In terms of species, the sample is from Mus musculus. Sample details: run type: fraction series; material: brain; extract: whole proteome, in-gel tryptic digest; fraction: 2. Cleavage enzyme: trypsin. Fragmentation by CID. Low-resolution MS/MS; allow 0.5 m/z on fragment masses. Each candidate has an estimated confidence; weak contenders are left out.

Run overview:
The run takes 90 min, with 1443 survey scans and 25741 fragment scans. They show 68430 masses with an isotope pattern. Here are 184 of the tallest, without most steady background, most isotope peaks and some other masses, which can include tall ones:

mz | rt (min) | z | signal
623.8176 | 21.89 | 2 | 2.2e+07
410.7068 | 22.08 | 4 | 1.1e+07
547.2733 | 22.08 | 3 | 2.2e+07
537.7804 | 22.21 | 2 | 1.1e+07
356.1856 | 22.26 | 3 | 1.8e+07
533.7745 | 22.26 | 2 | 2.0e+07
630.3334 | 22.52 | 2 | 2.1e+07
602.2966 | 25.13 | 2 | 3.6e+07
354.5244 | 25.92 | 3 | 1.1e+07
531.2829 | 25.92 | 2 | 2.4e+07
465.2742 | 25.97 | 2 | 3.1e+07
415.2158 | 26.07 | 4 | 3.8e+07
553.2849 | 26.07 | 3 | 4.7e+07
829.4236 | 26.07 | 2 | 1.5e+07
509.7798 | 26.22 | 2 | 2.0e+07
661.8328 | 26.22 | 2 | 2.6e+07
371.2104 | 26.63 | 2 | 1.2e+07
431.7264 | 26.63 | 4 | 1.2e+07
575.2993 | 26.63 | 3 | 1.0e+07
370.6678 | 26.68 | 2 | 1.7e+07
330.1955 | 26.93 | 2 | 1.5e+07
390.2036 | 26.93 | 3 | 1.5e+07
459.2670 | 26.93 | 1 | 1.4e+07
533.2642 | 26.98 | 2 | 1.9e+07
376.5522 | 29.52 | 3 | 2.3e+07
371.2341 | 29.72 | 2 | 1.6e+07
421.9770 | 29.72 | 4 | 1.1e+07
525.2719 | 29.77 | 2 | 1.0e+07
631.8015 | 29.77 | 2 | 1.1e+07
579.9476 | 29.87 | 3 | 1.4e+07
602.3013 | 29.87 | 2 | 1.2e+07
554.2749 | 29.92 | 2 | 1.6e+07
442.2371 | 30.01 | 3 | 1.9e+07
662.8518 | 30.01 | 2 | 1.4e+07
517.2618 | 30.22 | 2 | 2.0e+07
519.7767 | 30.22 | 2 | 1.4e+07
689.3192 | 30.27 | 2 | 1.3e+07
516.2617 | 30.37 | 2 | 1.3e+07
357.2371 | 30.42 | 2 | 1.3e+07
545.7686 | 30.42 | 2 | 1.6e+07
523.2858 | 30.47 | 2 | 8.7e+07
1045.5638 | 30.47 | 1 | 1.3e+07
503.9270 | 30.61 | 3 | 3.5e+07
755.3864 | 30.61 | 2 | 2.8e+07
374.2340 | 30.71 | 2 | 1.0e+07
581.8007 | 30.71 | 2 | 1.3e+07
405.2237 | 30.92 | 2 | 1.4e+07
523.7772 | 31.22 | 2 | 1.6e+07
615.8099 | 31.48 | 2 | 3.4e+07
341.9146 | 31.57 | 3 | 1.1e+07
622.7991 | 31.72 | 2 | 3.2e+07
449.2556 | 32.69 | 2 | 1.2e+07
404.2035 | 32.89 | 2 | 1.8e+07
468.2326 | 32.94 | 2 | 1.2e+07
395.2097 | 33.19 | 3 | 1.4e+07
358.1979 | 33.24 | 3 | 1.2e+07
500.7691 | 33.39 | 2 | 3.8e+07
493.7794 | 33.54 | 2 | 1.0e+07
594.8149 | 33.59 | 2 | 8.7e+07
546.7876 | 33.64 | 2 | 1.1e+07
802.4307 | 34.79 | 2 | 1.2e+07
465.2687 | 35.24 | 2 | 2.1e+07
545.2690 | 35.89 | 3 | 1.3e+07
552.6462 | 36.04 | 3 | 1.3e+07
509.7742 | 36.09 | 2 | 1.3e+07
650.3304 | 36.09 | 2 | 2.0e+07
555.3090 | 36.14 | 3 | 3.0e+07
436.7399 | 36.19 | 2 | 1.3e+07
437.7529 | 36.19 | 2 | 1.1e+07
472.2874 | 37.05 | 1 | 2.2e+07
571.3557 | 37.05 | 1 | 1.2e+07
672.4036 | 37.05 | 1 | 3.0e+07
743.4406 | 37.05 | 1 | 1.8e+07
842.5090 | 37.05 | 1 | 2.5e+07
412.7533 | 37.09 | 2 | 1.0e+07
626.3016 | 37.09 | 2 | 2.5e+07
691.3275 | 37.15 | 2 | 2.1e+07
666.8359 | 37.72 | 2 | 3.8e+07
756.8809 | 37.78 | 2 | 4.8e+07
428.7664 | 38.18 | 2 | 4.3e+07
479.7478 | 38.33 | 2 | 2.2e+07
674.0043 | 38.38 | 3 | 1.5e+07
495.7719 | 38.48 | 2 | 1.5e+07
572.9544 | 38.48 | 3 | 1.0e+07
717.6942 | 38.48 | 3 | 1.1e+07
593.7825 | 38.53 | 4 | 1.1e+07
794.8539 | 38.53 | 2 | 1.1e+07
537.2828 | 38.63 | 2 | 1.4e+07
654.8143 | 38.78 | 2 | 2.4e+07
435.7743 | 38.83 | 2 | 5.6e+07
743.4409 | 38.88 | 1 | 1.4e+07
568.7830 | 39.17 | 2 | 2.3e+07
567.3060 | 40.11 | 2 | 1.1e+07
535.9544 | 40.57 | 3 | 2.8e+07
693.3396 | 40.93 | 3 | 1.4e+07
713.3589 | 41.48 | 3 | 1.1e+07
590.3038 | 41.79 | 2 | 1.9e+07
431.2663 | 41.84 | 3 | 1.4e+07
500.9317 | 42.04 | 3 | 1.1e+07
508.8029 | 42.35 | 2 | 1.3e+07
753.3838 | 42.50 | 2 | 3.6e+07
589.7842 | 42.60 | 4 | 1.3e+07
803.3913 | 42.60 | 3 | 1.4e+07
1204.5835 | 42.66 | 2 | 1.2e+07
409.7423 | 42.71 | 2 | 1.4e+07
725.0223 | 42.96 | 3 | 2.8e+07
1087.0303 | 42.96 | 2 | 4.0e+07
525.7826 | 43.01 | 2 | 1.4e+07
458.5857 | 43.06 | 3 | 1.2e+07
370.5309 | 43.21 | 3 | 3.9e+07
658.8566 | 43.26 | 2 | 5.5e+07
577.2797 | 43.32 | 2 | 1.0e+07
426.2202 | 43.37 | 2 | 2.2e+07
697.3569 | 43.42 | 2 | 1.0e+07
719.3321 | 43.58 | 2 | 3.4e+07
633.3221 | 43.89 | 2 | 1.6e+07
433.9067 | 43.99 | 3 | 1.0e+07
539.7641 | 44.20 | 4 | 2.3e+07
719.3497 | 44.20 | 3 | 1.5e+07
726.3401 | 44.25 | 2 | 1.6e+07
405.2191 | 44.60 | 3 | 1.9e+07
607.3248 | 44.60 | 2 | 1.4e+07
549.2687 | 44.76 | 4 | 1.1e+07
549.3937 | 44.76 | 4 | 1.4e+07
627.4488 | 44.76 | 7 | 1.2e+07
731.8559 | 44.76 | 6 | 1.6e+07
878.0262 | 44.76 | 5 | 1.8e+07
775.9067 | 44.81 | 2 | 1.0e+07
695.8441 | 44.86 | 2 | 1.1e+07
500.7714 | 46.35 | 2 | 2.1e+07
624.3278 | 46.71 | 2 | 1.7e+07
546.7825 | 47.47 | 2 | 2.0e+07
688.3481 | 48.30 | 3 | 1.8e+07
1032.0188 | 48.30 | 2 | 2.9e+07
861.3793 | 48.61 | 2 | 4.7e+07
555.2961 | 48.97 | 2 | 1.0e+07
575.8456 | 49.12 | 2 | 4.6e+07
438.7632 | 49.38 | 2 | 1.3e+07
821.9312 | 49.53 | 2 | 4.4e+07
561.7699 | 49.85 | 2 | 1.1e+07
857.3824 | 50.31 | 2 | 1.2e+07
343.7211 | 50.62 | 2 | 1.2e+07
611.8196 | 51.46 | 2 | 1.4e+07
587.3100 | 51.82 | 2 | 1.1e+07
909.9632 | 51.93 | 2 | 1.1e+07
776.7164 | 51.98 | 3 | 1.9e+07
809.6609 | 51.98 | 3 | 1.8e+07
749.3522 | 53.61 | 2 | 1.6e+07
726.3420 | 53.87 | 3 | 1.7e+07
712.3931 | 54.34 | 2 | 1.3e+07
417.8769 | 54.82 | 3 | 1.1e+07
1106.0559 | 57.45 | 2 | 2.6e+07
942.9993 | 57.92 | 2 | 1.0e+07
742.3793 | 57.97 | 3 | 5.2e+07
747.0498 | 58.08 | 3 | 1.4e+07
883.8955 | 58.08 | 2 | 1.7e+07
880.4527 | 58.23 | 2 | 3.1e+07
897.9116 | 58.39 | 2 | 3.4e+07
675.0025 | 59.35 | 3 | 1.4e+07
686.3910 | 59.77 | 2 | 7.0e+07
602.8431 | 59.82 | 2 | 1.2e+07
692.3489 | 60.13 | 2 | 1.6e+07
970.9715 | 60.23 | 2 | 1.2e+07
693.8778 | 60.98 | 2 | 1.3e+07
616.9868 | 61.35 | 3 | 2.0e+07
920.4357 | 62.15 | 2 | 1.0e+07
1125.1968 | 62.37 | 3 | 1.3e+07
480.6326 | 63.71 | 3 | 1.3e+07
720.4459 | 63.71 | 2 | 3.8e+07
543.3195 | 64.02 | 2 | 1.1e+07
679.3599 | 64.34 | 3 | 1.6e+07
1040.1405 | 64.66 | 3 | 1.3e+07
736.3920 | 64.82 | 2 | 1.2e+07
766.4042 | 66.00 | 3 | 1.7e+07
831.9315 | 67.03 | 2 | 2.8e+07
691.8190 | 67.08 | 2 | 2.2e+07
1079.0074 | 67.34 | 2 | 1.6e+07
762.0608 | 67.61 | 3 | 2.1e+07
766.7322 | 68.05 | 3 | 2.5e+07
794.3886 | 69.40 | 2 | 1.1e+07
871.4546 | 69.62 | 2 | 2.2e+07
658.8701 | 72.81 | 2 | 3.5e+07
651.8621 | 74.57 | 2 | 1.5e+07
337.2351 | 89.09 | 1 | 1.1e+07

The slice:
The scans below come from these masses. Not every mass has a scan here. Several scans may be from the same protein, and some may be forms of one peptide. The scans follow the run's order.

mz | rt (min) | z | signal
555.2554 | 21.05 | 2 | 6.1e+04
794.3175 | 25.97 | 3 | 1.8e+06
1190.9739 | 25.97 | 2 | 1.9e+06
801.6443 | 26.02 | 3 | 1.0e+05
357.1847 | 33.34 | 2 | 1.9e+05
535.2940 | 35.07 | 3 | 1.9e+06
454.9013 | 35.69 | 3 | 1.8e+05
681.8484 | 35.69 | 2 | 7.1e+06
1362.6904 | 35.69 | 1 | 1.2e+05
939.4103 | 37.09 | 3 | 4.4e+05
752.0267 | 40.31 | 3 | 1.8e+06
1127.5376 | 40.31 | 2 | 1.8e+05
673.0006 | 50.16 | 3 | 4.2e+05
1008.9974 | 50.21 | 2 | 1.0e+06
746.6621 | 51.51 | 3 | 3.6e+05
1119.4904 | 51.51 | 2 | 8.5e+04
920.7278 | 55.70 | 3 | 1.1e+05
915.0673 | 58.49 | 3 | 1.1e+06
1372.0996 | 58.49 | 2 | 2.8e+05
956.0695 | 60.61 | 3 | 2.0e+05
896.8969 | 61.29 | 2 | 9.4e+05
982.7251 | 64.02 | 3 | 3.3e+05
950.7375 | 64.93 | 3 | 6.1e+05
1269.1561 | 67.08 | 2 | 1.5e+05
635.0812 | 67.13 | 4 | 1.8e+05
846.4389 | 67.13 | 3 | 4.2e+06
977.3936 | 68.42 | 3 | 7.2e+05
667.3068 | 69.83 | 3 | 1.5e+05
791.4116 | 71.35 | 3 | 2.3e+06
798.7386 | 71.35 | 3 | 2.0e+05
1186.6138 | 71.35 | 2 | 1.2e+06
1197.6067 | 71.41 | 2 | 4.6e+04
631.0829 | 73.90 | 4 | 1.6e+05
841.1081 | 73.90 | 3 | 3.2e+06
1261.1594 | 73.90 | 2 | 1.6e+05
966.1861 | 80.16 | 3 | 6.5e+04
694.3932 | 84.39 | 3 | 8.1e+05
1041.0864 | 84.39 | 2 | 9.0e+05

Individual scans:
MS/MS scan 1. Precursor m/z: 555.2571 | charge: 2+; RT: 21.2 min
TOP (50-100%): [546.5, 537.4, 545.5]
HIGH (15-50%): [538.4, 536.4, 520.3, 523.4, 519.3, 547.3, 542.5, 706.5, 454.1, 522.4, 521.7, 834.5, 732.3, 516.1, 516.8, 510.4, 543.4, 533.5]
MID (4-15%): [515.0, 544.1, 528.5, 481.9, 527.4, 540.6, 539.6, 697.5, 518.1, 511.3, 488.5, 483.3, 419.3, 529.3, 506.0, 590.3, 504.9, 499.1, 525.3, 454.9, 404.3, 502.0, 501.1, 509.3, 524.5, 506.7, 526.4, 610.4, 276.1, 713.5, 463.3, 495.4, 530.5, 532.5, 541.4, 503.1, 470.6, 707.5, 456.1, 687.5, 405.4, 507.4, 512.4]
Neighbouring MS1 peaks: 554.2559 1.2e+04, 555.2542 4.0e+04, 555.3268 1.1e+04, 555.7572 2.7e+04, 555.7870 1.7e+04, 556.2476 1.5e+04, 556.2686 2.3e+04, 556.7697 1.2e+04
Fragment ions: 276.1: b2, 404.3: b3, 419.3: y4, 481.9: y8^2, 520.3: y5, 546.5: precursor-18^2, 590.3: b4, 706.5: y6, 707.5: y6 13C, 834.5: y7
Proposed peptide: M[+15.9949]QQWTGTNK (0.98)

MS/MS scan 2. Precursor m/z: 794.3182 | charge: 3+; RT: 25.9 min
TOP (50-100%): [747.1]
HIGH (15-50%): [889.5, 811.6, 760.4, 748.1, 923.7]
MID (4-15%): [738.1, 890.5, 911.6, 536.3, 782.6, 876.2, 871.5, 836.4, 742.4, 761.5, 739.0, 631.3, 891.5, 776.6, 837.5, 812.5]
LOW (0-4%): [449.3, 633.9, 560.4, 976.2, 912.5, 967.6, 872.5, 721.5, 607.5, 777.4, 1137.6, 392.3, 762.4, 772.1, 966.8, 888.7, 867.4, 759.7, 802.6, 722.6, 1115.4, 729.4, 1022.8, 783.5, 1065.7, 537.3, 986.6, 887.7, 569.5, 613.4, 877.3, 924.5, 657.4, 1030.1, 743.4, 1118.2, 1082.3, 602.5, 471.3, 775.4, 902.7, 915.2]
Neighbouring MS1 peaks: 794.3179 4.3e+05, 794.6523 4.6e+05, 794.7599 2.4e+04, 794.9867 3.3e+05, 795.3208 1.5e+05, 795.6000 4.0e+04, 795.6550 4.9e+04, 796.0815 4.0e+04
Fragment ions: 392.3: y4, 449.3: y5, 536.3: y6, 537.3: y6 13C, 607.5: y7, 631.3: b6, 633.9: y13^2, 721.5: y8, 738.1: y15-18^2, 742.4: b7-18, 743.4: b7-18 13C, 747.1: y15^2, 760.4: b7, 761.5: b7 13C, 811.6: y16^2, 836.4: y9, 837.5: y9 13C, 871.5: b8-18, 872.5: b8-18 13C, 876.2: y17^2, 889.5: b8, 890.5: b8 13C, 911.6: y18^2, 923.7: b17^2, 976.2: y19^2, 1115.4: b10, 1137.6: y12
Proposed peptide: AETEEAEEPEEDGEDNASGSASK (0.99)

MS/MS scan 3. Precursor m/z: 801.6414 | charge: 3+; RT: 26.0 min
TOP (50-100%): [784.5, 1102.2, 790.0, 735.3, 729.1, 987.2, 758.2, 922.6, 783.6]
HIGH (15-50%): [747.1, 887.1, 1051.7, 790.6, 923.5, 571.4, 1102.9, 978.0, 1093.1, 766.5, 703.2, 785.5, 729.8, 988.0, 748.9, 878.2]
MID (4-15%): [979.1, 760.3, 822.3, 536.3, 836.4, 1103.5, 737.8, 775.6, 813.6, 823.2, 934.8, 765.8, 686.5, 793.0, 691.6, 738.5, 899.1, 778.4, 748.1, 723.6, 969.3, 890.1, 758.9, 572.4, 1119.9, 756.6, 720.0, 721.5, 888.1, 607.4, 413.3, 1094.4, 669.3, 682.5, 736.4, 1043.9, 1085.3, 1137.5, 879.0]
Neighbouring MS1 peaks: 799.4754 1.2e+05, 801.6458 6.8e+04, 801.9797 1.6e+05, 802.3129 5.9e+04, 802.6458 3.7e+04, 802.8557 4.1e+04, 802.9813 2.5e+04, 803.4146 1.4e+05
Compared with scan 2, this peptide measures about 21.97 Da heavier. The peaks in common include that scan's b7, y6, y7, y8, y9 and y15^2. Shifted by that mass, divided by the ion's charge: that scan's y16^2 to 822.3, y17^2 to 887.1, y18^2 to 922.6, y19^2 to 987.2.
Fragment ions: 536.3: y6, 607.4: y7, 691.6: b12^2, 720.0: b13^2, 721.5: y8, 747.1: y15^2, 760.3: b7, 784.5: b14^2, 822.3: y16^2, 836.4: y9, 887.1: y17^2, 899.1: b16^2, 922.6: y18^2, 978.0: b18^2 or y19-18^2, 987.2: y19^2, 1051.7: y20^2, 1085.3: b21^2, 1102.2: y21^2
Proposed peptide: AETEEAEEPEEDGEDNASGSASK with a sodium ion in place of a proton (+21.982 Da); the site is not settled (0.90)

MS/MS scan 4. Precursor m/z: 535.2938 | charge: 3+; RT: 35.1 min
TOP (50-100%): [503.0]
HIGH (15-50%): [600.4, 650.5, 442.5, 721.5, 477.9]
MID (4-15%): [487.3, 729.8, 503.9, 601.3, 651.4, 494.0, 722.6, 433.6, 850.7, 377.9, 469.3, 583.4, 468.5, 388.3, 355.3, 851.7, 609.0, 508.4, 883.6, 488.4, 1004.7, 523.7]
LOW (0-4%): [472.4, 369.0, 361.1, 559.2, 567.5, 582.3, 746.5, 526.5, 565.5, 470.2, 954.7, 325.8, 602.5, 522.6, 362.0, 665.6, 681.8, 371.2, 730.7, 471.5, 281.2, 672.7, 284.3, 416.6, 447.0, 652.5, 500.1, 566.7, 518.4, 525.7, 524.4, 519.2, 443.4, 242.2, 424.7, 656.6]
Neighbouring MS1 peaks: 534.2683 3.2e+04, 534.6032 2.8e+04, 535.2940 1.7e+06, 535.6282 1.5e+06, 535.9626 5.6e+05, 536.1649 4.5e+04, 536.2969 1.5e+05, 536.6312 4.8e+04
Fragment ions: 242.2: b2, 377.9: b7^2, 388.3: y3, 433.6: b8-18^2 or b8-17^2, 442.5: b8^2, 472.4: b4, 477.9: b9^2, 487.3: y4, 488.4: y4 13C, 494.0: y9-18^2, 503.0: y9^2, 583.4: b5-17, 600.4: b5, 601.3: b5 13C, 650.5: y5, 651.4: y5 13C, 665.6: b12^2, 721.5: y6, 722.6: y6 13C, 729.8: b13^2, 850.7: y7, 851.7: y7 13C, 883.6: b8, 954.7: b9, 1004.7: y9
Proposed peptide: LKETQPGEAYVIQK (0.99)

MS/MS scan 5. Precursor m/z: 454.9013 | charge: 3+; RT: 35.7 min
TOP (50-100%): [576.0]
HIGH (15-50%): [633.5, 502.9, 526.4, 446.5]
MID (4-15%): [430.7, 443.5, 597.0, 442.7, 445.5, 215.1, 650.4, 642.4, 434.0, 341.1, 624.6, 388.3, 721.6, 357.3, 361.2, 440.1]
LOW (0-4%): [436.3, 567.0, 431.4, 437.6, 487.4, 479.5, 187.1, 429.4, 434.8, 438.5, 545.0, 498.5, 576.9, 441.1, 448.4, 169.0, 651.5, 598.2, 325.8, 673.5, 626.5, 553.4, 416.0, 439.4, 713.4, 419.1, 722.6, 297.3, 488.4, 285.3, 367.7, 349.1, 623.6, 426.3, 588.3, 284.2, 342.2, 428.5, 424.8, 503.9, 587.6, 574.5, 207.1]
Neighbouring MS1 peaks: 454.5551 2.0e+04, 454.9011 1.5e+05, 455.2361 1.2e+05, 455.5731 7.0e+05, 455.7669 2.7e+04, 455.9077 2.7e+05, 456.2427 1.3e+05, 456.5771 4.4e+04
Against scan 4, the neutral mass is about 241.18 Da lighter. Shared peaks include scan 4's y3, y4, y5, y6 and y9^2. Shifted by that mass: scan 4's b8 to 642.4 (b6 here), b9 to 713.4 (b7 here).
Fragment ions: 388.3: y3, 445.5: y8-18^2, 487.4: y4, 502.9: y9^2, 633.5: y5-17, 642.4: b6, 650.4: y5, 651.5: y5 13C, 713.4: b7, 721.6: y6, 722.6: y6 13C
Proposed peptide: ETQPGEAYVIQK (0.99)

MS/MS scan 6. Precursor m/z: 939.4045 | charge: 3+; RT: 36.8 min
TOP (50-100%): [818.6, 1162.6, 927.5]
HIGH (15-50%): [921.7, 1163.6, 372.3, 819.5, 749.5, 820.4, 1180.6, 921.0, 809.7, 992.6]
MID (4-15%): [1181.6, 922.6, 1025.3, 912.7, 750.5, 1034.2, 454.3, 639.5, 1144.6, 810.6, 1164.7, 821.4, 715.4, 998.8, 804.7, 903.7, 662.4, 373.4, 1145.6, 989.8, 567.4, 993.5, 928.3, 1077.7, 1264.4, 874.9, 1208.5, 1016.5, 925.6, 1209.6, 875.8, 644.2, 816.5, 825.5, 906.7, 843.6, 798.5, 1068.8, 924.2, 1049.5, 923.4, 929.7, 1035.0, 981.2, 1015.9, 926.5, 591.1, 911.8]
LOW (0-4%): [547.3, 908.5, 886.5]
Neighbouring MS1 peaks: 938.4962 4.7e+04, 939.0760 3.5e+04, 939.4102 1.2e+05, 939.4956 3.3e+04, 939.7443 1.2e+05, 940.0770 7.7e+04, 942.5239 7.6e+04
Fragment ions: 454.3: b5-18, 547.3: y4, 567.4: b6-18, 639.5: b12^2, 662.4: y5, 749.5: y6, 750.5: y6 13C, 804.7: b16^2, 818.6: y16^2, 912.7: b18^2, 921.7: y8, 922.6: y8 13C, 925.6: y18^2, 992.6: y9, 993.5: y9 13C, 998.8: b20^2, 1025.3: b21-18^2, 1034.2: b21^2, 1049.5: b10-18, 1077.7: b22^2, 1162.6: b11-18, 1163.6: b11-18 13C, 1180.6: b11, 1181.6: b11 13C, 1208.5: y11, 1209.6: y11 13C, 1264.4: b25^2
Proposed peptide: EPASSIHDETLPGGSESEATASDEENR picked at isotope +1 (0.45)

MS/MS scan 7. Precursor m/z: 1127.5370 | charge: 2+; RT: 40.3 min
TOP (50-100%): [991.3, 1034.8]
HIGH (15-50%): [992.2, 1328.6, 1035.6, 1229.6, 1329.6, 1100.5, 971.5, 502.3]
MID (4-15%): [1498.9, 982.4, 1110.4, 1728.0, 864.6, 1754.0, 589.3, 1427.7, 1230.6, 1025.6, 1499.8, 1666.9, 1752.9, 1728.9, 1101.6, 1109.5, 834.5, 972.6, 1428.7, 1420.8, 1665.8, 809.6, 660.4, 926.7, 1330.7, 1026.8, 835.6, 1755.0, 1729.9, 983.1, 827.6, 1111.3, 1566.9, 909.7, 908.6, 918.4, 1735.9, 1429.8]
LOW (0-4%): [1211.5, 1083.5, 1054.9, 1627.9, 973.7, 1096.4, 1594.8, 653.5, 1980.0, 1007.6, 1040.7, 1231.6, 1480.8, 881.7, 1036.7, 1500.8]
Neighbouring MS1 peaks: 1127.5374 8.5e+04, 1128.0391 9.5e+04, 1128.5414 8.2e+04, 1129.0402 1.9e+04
Fragment ions: 502.3: y4, 589.3: y5, 660.4: y6, 827.6: b9, 834.5: y7, 835.6: y7 13C, 864.6: y15^2, 908.6: b10-18, 926.7: b10, 971.5: y8, 972.6: y8 13C, 991.3: y18^2, 1007.6: b11-18, 1025.6: b11, 1026.8: b11 13C, 1034.8: y19^2, 1083.5: y9-17, 1100.5: y9, 1101.6: y9 13C, 1211.5: y10-18, 1229.6: y10, 1230.6: y10 13C, 1328.6: y11, 1329.6: y11 13C, 1420.8: b14, 1427.7: y12, 1428.7: y12 13C, 1480.8: y13-18, 1498.9: y13, 1499.8: y13 13C, 1594.8: b15, 1665.8: b16, 1728.0: y15, 1728.9: y15 13C, 1735.9: b17-17, 1752.9: b17, 1754.0: b17 13C
Proposed peptide: SVSPGVTQAVVEEHC[+71.0371]ASPEEK (0.90)

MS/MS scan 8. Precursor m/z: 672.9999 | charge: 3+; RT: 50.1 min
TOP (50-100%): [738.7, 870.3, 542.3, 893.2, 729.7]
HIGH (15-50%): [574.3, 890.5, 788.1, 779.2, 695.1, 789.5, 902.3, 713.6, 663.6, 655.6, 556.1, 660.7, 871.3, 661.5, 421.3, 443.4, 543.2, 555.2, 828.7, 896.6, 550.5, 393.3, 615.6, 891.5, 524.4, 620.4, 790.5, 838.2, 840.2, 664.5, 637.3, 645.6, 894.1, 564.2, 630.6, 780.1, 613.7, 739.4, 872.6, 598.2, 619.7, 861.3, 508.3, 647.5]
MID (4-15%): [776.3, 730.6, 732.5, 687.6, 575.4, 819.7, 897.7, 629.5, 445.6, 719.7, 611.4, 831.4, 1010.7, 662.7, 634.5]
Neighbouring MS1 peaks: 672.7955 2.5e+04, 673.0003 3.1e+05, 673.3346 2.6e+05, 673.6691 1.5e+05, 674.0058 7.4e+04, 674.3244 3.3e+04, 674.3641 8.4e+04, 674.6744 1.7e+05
Fragment ions: 443.4: b4, 524.4: b5-18, 542.3: b5, 543.2: b5 13C, 574.3: y5, 575.4: y5 13C, 611.4: b6-18, 695.1: y14^2, 713.6: b15-18^2, 732.5: y7, 738.7: y15^2, 788.1: y16^2, 789.5: y8, 790.5: y8 13C, 819.7: b17^2, 870.3: b18^2, 890.5: y9, 891.5: y9 13C, 902.3: y18^2
Proposed peptide: TLEVVSPSQSVTGSAGHTPY (0.99)

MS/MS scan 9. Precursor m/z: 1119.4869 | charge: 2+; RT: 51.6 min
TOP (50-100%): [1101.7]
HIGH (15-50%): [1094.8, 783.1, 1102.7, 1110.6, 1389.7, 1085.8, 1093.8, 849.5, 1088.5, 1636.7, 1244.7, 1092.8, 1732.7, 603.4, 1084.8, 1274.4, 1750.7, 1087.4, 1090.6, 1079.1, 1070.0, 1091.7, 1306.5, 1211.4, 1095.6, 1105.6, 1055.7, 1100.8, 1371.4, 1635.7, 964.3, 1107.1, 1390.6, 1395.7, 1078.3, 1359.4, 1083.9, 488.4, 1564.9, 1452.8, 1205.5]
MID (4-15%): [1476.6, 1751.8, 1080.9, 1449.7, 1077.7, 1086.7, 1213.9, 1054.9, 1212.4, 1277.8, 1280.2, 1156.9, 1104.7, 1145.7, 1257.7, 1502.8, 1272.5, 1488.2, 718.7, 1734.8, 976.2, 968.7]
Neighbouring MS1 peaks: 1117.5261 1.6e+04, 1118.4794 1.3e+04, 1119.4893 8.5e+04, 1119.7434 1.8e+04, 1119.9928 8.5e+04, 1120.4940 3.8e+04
Fragment ions: 488.4: y4, 603.4: y5, 783.1: y13^2, 849.5: y7, 964.3: y8, 1093.8: y9, 1110.6: precursor-18^2, 1145.7: b11, 1205.5: y10-17, 1257.7: b12-17, 1274.4: b12, 1389.7: b13, 1390.6: b13 13C, 1449.7: y12, 1502.8: b14-18, 1564.9: y13, 1635.7: b15, 1636.7: b15 13C, 1732.7: b16-18, 1750.7: b16, 1751.8: b16 13C
Proposed peptide: ESVVSGDDRAEEDMDDVLEK (0.90)

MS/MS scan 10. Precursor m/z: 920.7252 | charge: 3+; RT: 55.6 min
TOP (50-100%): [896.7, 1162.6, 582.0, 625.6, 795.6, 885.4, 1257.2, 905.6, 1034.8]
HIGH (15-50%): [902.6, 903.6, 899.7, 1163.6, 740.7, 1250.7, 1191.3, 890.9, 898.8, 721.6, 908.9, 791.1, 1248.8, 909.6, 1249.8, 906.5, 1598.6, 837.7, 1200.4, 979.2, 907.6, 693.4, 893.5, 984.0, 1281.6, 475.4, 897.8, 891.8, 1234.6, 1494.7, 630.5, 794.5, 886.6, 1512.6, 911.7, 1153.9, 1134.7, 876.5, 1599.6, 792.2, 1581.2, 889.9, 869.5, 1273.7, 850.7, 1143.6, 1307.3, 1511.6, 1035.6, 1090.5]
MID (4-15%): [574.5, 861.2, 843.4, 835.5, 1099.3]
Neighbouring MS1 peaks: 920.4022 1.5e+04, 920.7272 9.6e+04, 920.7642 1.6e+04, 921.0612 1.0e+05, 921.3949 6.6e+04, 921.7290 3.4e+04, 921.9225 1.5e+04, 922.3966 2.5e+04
Fragment ions: 475.4: y4, 574.5: y5, 582.0: y10^2, 625.6: y11^2, 693.4: b6, 721.6: y6, 740.7: y13^2, 791.1: b14-18^2, 794.5: b7, 850.7: y7, 869.5: y15^2, 909.6: b8, 984.0: y17^2, 1034.8: y18^2, 1099.3: y19^2, 1134.7: b20-18^2 or b10-18, 1143.6: b20^2, 1162.6: y10, 1163.6: y10 13C, 1200.4: y21^2 or b21^2, 1257.2: b22^2, 1273.7: y22^2, 1281.6: b11, 1511.6: b13, 1598.6: b14, 1599.6: b14 13C
Proposed peptide: DVM[+15.9949]SDETN[+0.9840]NEETESPSQEFVNITK (0.55) / DVM[+15.9949]SDETNN[+0.9840]EETESPSQEFVNITK (0.40)
The site of the modification is ambiguous.

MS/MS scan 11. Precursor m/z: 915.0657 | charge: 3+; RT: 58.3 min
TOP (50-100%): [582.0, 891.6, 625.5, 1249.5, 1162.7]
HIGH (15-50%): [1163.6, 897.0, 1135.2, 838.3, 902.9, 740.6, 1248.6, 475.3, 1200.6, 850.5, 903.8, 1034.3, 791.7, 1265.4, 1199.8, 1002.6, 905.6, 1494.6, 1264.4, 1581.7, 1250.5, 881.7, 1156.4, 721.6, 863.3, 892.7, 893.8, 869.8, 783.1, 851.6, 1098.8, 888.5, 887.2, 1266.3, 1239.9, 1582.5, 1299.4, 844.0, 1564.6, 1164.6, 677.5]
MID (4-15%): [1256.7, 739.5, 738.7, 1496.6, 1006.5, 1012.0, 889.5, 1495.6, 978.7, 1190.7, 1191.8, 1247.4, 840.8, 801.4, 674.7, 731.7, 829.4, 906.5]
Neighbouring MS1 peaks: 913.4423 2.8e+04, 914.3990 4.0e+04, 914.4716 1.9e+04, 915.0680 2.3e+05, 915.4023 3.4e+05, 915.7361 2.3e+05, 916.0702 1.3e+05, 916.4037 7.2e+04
Fragment ions: 475.3: y4, 582.0: y10^2, 625.5: y11^2, 740.6: y13^2, 850.5: y7, 851.6: y7 13C, 869.8: y15^2, 978.7: y8, 1006.5: b9, 1012.0: b18^2, 1034.3: y18^2, 1098.8: y19^2, 1135.2: b20^2, 1156.4: y20^2, 1162.7: y10, 1163.6: y10 13C, 1190.7: y21-18^2, 1199.8: y21^2, 1248.6: b22^2, 1249.5: y11, 1250.5: y11 13C, 1264.4: b11, 1265.4: y22^2, 1299.4: b23^2, 1494.6: b13, 1495.6: b13 13C, 1581.7: b14, 1582.5: b14 13C
Proposed peptide: DVMSDETNNEETESPSQEFVNITK (0.99)

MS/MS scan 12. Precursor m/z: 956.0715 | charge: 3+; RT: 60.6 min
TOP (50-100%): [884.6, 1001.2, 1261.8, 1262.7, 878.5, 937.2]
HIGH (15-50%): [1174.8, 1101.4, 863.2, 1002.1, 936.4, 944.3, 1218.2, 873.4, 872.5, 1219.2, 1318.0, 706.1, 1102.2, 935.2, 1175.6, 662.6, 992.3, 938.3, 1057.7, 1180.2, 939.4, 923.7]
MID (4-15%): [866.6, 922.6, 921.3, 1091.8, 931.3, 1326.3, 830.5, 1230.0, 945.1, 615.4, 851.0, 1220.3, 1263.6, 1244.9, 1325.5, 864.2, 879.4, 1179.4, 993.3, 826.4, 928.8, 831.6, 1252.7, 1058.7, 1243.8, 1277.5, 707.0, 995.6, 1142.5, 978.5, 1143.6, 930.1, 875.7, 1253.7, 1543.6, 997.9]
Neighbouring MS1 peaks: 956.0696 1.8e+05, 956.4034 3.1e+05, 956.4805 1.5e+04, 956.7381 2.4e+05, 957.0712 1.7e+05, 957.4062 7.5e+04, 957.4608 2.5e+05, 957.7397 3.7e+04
Fragment ions: 662.6: y11^2, 706.1: y12^2, 863.2: y15^2, 873.4: y7, 936.4: y16^2, 978.5: b9-17, 1001.2: y17^2, 1057.7: y18^2, 1101.4: y19^2, 1142.5: b10, 1174.8: y20^2, 1218.2: y21^2, 1230.0: b22^2, 1252.7: y22-18^2, 1261.8: y22^2, 1325.5: y23^2, 1543.6: b14
Proposed peptide: SEQSSM[+15.9949]SIEFGQESPEHSFAMDFSR (0.99)

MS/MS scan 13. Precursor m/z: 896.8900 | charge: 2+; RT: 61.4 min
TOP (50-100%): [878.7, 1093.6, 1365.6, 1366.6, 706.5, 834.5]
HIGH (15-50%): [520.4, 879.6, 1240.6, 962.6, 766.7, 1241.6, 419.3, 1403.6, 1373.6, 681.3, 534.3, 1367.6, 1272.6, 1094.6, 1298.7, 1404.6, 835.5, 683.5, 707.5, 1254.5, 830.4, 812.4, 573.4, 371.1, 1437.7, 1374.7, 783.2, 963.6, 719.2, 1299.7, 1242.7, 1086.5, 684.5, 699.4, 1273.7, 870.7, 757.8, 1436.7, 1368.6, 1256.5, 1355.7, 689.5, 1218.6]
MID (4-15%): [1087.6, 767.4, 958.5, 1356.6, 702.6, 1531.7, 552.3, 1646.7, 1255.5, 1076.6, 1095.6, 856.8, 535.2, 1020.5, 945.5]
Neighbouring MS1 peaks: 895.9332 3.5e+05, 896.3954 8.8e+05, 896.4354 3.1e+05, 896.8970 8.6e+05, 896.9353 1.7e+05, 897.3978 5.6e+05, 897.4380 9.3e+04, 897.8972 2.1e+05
Fragment ions: 371.1: b3-18, 419.3: y4, 520.4: y5, 534.3: b4-18, 552.3: b4, 681.3: b5-18, 699.4: b5, 702.6: y11^2, 706.5: y6, 707.5: y6 13C, 766.7: y12^2, 812.4: b6-18, 830.4: b6, 834.5: y7, 835.5: y7 13C, 945.5: y8-17, 958.5: b7, 962.6: y8, 963.6: y8 13C, 1076.6: y9-17, 1086.5: b8, 1087.6: b8 13C, 1093.6: y9, 1094.6: y9 13C, 1240.6: y10, 1241.6: y10 13C, 1254.5: b9-18, 1255.5: b9-18 13C, 1272.6: b9, 1273.7: b9 13C, 1355.7: b10-18, 1373.6: b10, 1374.7: b10 13C, 1403.6: y11, 1404.6: y11 13C, 1531.7: b12 or y12
Proposed peptide: EMQYFMQQWTGTNK picked at isotope +1 (0.90)

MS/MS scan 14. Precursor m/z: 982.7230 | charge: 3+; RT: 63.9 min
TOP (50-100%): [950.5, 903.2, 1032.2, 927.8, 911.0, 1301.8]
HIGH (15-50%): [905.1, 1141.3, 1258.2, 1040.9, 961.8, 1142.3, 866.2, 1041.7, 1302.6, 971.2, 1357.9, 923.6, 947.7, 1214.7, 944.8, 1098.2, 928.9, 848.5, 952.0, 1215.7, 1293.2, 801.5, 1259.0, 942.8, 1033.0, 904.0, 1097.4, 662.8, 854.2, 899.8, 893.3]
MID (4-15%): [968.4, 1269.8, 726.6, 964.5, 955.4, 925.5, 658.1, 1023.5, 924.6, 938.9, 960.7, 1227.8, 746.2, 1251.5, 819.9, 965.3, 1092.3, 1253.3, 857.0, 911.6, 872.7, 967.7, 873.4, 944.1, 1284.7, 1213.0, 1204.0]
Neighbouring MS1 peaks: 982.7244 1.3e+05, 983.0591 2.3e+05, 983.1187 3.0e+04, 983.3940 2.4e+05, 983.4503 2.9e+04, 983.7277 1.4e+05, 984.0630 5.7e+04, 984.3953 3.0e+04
Against scan 12, this peptide measures about 79.95 Da heavier. Recurring here: scan 12's y7. Moved by the same mass, divided by the ion's charge: that scan's b22^2 to 1269.8, y15^2 to 903.2, y17^2 to 1040.9, y19^2 to 1141.3, y20^2 to 1214.7.
Fragment ions: 866.2: b8, 873.4: y7, 903.2: y15^2, 911.0: y23^3, 925.5: b16^2, 950.5: precursor-98^3, 1040.9: y17^2, 1097.4: y9 or y18^2, 1141.3: y19^2, 1214.7: y20^2, 1258.2: y21^2, 1269.8: b22^2, 1301.8: y22^2
Proposed peptide: SEQSSM[+15.9949]SIEFGQES[+79.9663]PEHSFAMDFSR (0.90)

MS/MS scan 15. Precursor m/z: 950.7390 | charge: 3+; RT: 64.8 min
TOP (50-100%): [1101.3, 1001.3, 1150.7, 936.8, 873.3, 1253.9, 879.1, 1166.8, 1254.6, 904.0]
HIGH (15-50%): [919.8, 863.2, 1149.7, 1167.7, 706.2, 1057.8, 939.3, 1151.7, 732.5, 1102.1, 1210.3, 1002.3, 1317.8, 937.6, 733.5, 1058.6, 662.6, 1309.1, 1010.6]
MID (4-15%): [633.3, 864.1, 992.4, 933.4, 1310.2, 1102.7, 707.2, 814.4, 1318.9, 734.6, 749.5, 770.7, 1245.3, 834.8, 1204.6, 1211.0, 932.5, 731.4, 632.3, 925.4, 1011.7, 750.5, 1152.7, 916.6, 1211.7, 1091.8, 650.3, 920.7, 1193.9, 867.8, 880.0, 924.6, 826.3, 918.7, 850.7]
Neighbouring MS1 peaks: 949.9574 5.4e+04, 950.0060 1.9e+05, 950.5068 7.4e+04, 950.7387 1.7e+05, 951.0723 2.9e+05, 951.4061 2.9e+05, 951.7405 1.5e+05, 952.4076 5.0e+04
Against scan 12, the neutral mass is about 16.00 Da lighter. Shared peaks include scan 12's y7, y11^2, y12^2, y15^2, y17^2, y18^2 and y19^2. Moved by the same mass, divided by the ion's charge: scan 12's y20^2 to 1166.8, y21^2 to 1210.3, y22^2 to 1253.9, y23^2 to 1317.8.
Fragment ions: 632.3: b6-18, 633.3: b6-17, 650.3: b6, 662.6: y11^2, 706.2: y12^2, 770.7: y13^2, 834.8: y14^2, 863.2: y15^2, 873.3: y7, 1001.3: y17^2, 1057.8: y18^2, 1101.3: y19^2, 1166.8: y20^2, 1210.3: y21^2, 1253.9: y22^2, 1317.8: y23^2
Proposed peptide: SEQSSMSIEFGQESPEHSFAMDFSR (0.98)

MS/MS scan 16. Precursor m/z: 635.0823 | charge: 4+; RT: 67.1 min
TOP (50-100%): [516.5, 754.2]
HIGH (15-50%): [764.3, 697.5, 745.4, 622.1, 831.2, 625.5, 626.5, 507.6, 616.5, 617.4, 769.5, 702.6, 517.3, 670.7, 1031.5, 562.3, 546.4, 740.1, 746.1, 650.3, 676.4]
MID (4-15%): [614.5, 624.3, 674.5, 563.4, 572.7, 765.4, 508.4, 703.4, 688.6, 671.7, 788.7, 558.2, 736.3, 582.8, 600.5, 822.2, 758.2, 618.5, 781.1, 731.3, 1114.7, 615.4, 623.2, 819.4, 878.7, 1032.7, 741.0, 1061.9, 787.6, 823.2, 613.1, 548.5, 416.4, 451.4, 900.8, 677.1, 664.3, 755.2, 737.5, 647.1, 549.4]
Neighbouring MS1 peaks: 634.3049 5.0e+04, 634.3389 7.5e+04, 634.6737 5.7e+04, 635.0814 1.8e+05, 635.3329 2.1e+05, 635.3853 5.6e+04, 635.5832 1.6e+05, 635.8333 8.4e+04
Fragment ions: 416.4: y3, 516.5: y9^2, 582.8: b11^2, 650.3: y5, 697.5: b13^2, 754.2: b14^2, 764.3: y6, 765.4: y6 13C, 831.2: b16^2, 1031.5: y9, 1032.7: y9 13C, 1061.9: b20^2 or y19^2
Proposed peptide: VDSILLTHIGDDNLPGINSM[+15.9949]LQR (0.90)

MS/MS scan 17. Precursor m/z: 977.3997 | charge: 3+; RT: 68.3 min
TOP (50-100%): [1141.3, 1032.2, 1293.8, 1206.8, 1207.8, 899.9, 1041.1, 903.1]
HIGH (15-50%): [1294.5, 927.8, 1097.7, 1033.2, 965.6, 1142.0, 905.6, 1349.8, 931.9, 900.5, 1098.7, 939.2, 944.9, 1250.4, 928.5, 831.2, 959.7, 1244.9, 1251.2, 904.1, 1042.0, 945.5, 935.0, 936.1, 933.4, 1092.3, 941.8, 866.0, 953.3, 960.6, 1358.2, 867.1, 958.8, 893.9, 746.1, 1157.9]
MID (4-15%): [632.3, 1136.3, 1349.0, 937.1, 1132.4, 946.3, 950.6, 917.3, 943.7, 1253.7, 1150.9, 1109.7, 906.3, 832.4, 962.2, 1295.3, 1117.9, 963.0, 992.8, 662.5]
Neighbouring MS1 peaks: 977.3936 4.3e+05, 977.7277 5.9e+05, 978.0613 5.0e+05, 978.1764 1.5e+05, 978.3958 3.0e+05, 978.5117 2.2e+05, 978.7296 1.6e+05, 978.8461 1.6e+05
Fragment ions: nothing assigned
Proposed peptide: unknown

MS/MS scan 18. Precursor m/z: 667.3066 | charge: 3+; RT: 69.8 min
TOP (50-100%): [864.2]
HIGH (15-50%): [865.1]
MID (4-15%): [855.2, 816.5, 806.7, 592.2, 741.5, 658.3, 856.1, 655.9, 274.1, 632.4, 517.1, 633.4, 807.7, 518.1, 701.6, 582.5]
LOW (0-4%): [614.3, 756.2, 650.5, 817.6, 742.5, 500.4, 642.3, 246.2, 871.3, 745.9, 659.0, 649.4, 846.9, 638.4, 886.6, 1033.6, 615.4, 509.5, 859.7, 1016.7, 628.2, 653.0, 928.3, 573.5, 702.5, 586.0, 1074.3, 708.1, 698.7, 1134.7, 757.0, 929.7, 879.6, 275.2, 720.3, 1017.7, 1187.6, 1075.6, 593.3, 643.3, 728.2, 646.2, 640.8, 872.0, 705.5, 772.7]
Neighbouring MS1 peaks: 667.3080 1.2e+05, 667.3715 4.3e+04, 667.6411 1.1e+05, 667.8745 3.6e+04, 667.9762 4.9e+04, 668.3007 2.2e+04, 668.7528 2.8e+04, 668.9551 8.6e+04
Fragment ions: 246.2: a2, 274.1: b2, 500.4: y4-17, 586.0: y9^2, 614.3: y5-18, 632.4: y5, 642.3: y10^2, 806.7: y13^2 or b13^2, 855.2: y14-18^2, 864.2: y14^2
Proposed peptide: SWDTNLIEC[+57.0215]NLDQELK with a sodium ion in place of a proton (+21.982 Da); the site is not settled (0.90)

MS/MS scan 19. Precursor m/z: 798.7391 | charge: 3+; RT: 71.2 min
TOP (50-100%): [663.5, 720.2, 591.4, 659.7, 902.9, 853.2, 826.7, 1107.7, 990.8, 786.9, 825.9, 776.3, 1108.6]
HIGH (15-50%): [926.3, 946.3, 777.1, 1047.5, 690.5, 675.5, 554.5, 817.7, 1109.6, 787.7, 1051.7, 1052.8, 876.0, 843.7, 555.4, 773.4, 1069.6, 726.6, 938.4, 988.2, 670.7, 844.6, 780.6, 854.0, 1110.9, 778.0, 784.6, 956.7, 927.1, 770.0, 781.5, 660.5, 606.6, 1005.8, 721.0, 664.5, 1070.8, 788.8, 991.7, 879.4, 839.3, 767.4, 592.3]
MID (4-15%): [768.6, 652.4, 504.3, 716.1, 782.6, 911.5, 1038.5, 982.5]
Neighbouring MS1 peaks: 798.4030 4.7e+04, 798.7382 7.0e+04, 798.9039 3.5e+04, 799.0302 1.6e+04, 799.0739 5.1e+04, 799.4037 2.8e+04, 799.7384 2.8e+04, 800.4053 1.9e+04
Fragment ions: 504.3: y4, 591.4: y5, 606.6: y11^2, 663.5: y12^2, 675.5: b13-18^2, 690.5: y6, 720.2: y13^2, 776.3: y14^2, 817.7: b15^2, 825.9: y15^2, 853.2: b16^2, 902.9: b17^2, 926.3: y17^2, 946.3: b18^2, 956.7: b9, 990.8: y18^2, 1047.5: y19^2, 1069.6: b10, 1070.8: b10 13C
Proposed peptide: SDVLETVVLINPSDEAVSTEVR + a sodium ion in place of a proton (+21.982 Da) (site open) (0.90)

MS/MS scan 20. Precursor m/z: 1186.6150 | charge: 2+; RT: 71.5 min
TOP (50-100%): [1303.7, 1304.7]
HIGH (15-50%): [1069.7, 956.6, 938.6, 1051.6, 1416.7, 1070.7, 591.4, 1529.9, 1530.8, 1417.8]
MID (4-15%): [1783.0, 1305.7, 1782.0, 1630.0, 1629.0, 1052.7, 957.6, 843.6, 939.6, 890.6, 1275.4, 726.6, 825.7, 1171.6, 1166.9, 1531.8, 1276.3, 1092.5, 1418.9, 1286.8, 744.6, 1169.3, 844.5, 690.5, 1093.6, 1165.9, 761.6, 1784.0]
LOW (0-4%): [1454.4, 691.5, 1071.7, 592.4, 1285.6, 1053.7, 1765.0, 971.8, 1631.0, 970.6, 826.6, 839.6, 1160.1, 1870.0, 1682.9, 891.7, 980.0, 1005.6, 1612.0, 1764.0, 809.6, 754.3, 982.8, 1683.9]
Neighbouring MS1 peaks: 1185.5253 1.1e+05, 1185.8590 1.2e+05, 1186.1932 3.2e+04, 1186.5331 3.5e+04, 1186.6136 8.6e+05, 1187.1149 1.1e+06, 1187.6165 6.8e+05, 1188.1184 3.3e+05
Relative to scan 19, the neutral mass is about 21.98 Da lighter. The peaks in common include that scan's b9, b10, y5 and y6.
Fragment ions: 591.4: y5, 592.4: y5 13C, 690.5: y6, 761.6: y7, 843.6: b8, 844.5: b8 13C, 890.6: y8, 891.7: y8 13C, 938.6: b9-18, 939.6: b9-18 13C, 956.6: b9, 957.6: b9 13C, 1005.6: y9, 1051.6: b10-18, 1052.7: b10-18 13C, 1069.7: b10, 1070.7: b10 13C, 1092.5: y10, 1093.6: y10 13C, 1166.9: b11-17, 1171.6: y11-18, 1285.6: y12-18, 1286.8: y12-17, 1303.7: y12, 1304.7: y12 13C, 1416.7: y13, 1417.8: y13 13C, 1529.9: y14, 1530.8: y14 13C, 1629.0: y15, 1630.0: y15 13C, 1682.9: b16, 1683.9: b16 13C, 1764.0: b17-18, 1765.0: b17-17, 1782.0: b17, 1783.0: b17 13C
Proposed peptide: SDVLETVVLINPSDEAVSTEVR (0.99)

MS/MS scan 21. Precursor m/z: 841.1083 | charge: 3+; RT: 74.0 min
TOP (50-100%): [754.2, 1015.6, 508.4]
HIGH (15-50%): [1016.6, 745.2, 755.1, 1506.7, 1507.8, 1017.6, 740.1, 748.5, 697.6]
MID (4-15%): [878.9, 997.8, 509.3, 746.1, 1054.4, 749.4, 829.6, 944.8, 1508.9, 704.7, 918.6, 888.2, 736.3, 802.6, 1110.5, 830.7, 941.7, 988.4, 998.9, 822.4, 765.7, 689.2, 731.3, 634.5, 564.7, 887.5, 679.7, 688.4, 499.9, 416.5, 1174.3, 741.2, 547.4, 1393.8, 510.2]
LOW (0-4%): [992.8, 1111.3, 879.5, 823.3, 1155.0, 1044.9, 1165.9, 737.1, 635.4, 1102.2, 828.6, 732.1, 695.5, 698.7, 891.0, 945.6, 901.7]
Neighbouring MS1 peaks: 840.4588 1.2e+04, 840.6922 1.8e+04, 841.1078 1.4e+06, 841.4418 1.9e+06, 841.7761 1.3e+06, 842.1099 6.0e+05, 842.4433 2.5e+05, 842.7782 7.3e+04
Against scan 16, the neutral mass is about 16.00 Da lighter. Shared peaks include that scan's b13^2, b14^2 and y3. Moved by the same mass, divided by the ion's charge: scan 16's y5 to 634.5, y6 to 748.5, y9 to 1015.6, y9^2 to 508.4.
Fragment ions: 416.5: y3, 508.4: y9^2, 547.4: y4, 634.5: y5, 697.6: b13^2, 745.2: b14-18^2, 748.5: y6, 749.4: y6 13C, 754.2: b14^2, 765.7: y14^2, 879.5: b8, 887.5: b17^2, 918.6: y8, 944.8: b18^2, 992.8: b9, 997.8: y18^2, 1015.6: y9, 1016.6: y9 13C, 1054.4: y19^2, 1174.3: b22^2, 1393.8: b13, 1506.7: b14, 1507.8: b14 13C
Proposed peptide: VDSILLTHIGDDNLPGINSMLQR (0.99)

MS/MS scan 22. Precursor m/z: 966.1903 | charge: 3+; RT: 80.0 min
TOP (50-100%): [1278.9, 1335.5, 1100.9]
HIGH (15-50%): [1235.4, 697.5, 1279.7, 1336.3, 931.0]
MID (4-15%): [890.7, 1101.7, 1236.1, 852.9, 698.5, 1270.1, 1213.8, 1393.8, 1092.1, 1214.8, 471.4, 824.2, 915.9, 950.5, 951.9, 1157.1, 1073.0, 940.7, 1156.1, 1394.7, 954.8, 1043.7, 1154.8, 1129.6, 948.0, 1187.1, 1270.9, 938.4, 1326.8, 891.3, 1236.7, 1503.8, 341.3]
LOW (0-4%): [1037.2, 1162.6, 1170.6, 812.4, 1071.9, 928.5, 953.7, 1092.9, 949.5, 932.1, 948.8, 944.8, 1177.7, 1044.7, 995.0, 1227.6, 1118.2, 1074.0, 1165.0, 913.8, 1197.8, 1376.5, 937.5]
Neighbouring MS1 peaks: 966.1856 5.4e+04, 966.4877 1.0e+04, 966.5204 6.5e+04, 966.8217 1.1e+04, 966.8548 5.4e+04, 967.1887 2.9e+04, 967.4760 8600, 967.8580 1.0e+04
Fragment ions: nothing assigned
Proposed peptide: unassigned

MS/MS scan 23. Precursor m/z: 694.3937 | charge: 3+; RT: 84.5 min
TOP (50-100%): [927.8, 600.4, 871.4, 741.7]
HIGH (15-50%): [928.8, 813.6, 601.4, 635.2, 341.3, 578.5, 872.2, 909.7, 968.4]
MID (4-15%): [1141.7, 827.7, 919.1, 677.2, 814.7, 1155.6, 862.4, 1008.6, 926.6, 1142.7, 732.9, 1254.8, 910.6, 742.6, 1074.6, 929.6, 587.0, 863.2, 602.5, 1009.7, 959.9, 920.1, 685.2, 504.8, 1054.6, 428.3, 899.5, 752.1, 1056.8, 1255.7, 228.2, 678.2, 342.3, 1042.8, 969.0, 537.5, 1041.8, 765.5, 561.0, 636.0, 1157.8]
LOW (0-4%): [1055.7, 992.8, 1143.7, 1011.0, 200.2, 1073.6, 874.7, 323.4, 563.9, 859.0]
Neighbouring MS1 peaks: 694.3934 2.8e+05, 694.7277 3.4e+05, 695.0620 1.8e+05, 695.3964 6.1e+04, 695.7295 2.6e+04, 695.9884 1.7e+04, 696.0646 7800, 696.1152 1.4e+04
Fragment ions: 200.2: a2, 228.2: b2, 341.3: b3, 428.3: b4, 504.8: b10^2, 537.5: y9^2, 587.0: y10^2, 600.4: y5, 601.4: y5 13C, 635.2: b12^2, 741.7: b14^2, 813.6: y7, 814.7: y7 13C, 827.7: y15^2, 871.4: y16^2, 909.7: b9, 910.6: b9 13C, 926.6: y8, 927.8: y17^2, 968.4: b18^2, 1008.6: b10, 1009.7: b10 13C, 1073.6: y9, 1155.6: b11, 1254.8: y11-17, 1255.7: y11-17 13C
Proposed peptide: NLISPDLGVVFLNVPENLK (0.99)

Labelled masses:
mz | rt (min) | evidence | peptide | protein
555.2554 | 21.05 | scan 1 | M[+15.9949]QQWTGTNK | Map1b
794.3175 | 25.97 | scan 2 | AETEEAEEPEEDGEDNASGSASK | Map1b
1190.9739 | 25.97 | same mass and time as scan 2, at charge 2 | AETEEAEEPEEDGEDNASGSASK | Map1b
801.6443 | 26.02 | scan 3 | AETEEAEEPEEDGEDNASGSASK with a sodium ion in place of a proton (+21.982 Da) (unlocalised) | Map1b
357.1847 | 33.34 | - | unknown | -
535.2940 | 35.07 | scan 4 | LKETQPGEAYVIQK | Map1b
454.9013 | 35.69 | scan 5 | ETQPGEAYVIQK | Map1b
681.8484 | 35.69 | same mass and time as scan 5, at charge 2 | ETQPGEAYVIQK | Map1b
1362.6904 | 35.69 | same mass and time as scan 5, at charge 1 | ETQPGEAYVIQK | Map1b
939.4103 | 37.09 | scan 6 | EPASSIHDETLPGGSESEATASDEENR picked at isotope +1 (only a guess) | Map1b, if the peptide is right
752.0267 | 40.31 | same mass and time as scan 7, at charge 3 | SVSPGVTQAVVEEHC[+71.0371]ASPEEK | Map1b
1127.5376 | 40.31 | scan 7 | SVSPGVTQAVVEEHC[+71.0371]ASPEEK | Map1b
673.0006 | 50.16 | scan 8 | TLEVVSPSQSVTGSAGHTPY | Map1b
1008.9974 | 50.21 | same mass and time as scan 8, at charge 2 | TLEVVSPSQSVTGSAGHTPY | Map1b
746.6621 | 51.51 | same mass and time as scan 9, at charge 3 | ESVVSGDDRAEEDMDDVLEK | Map1b
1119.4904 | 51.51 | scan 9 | ESVVSGDDRAEEDMDDVLEK | Map1b
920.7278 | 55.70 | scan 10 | DVM[+15.9949]SDETN[+0.9840]NEETESPSQEFVNITK (site uncertain) | Map1b
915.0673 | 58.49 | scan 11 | DVMSDETNNEETESPSQEFVNITK | Map1b
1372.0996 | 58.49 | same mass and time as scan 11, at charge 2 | DVMSDETNNEETESPSQEFVNITK | Map1b
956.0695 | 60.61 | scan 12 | SEQSSM[+15.9949]SIEFGQESPEHSFAMDFSR | a variant or close relative of Map1b
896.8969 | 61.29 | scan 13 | EMQYFMQQWTGTNK picked at isotope +1 | Map1b
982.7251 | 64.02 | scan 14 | SEQSSM[+15.9949]SIEFGQES[+79.9663]PEHSFAMDFSR | a variant or close relative of Map1b
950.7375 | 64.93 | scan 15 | SEQSSMSIEFGQESPEHSFAMDFSR | a variant or close relative of Map1b
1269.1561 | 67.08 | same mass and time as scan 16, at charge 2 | VDSILLTHIGDDNLPGINSM[+15.9949]LQR | Map1b
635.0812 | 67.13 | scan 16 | VDSILLTHIGDDNLPGINSM[+15.9949]LQR | Map1b
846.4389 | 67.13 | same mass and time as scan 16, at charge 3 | VDSILLTHIGDDNLPGINSM[+15.9949]LQR | Map1b
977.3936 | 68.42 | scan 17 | unknown | -
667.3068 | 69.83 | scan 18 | SWDTNLIEC[+57.0215]NLDQELK plus a sodium ion in place of a proton (+21.982 Da), site not determined | Map1b
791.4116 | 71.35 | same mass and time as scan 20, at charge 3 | SDVLETVVLINPSDEAVSTEVR | Map1b
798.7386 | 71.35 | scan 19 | SDVLETVVLINPSDEAVSTEVR with a sodium ion in place of a proton (+21.982 Da); the site is not settled | Map1b
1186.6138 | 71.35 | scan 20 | SDVLETVVLINPSDEAVSTEVR | Map1b
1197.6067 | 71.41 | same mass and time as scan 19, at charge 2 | SDVLETVVLINPSDEAVSTEVR with a sodium ion in place of a proton (+21.982 Da); the site is not settled | Map1b
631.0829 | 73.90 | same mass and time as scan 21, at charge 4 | VDSILLTHIGDDNLPGINSMLQR | Map1b
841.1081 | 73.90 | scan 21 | VDSILLTHIGDDNLPGINSMLQR | Map1b
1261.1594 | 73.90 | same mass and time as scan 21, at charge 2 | VDSILLTHIGDDNLPGINSMLQR | Map1b
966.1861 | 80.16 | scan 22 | unknown | -
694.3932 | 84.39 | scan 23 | NLISPDLGVVFLNVPENLK | Map1b
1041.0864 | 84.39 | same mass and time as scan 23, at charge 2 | NLISPDLGVVFLNVPENLK | Map1b

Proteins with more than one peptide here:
- Scans 1, 2, 3, 4, 5, 7, 8, 9, 10, 11, 12, 13, 14, 15, 16, 18, 19, 20, 21 and 23: 14 peptides of Microtubule-associated protein 1B (Map1b, P14873) or of its close relatives. Scan 6 may belong here too.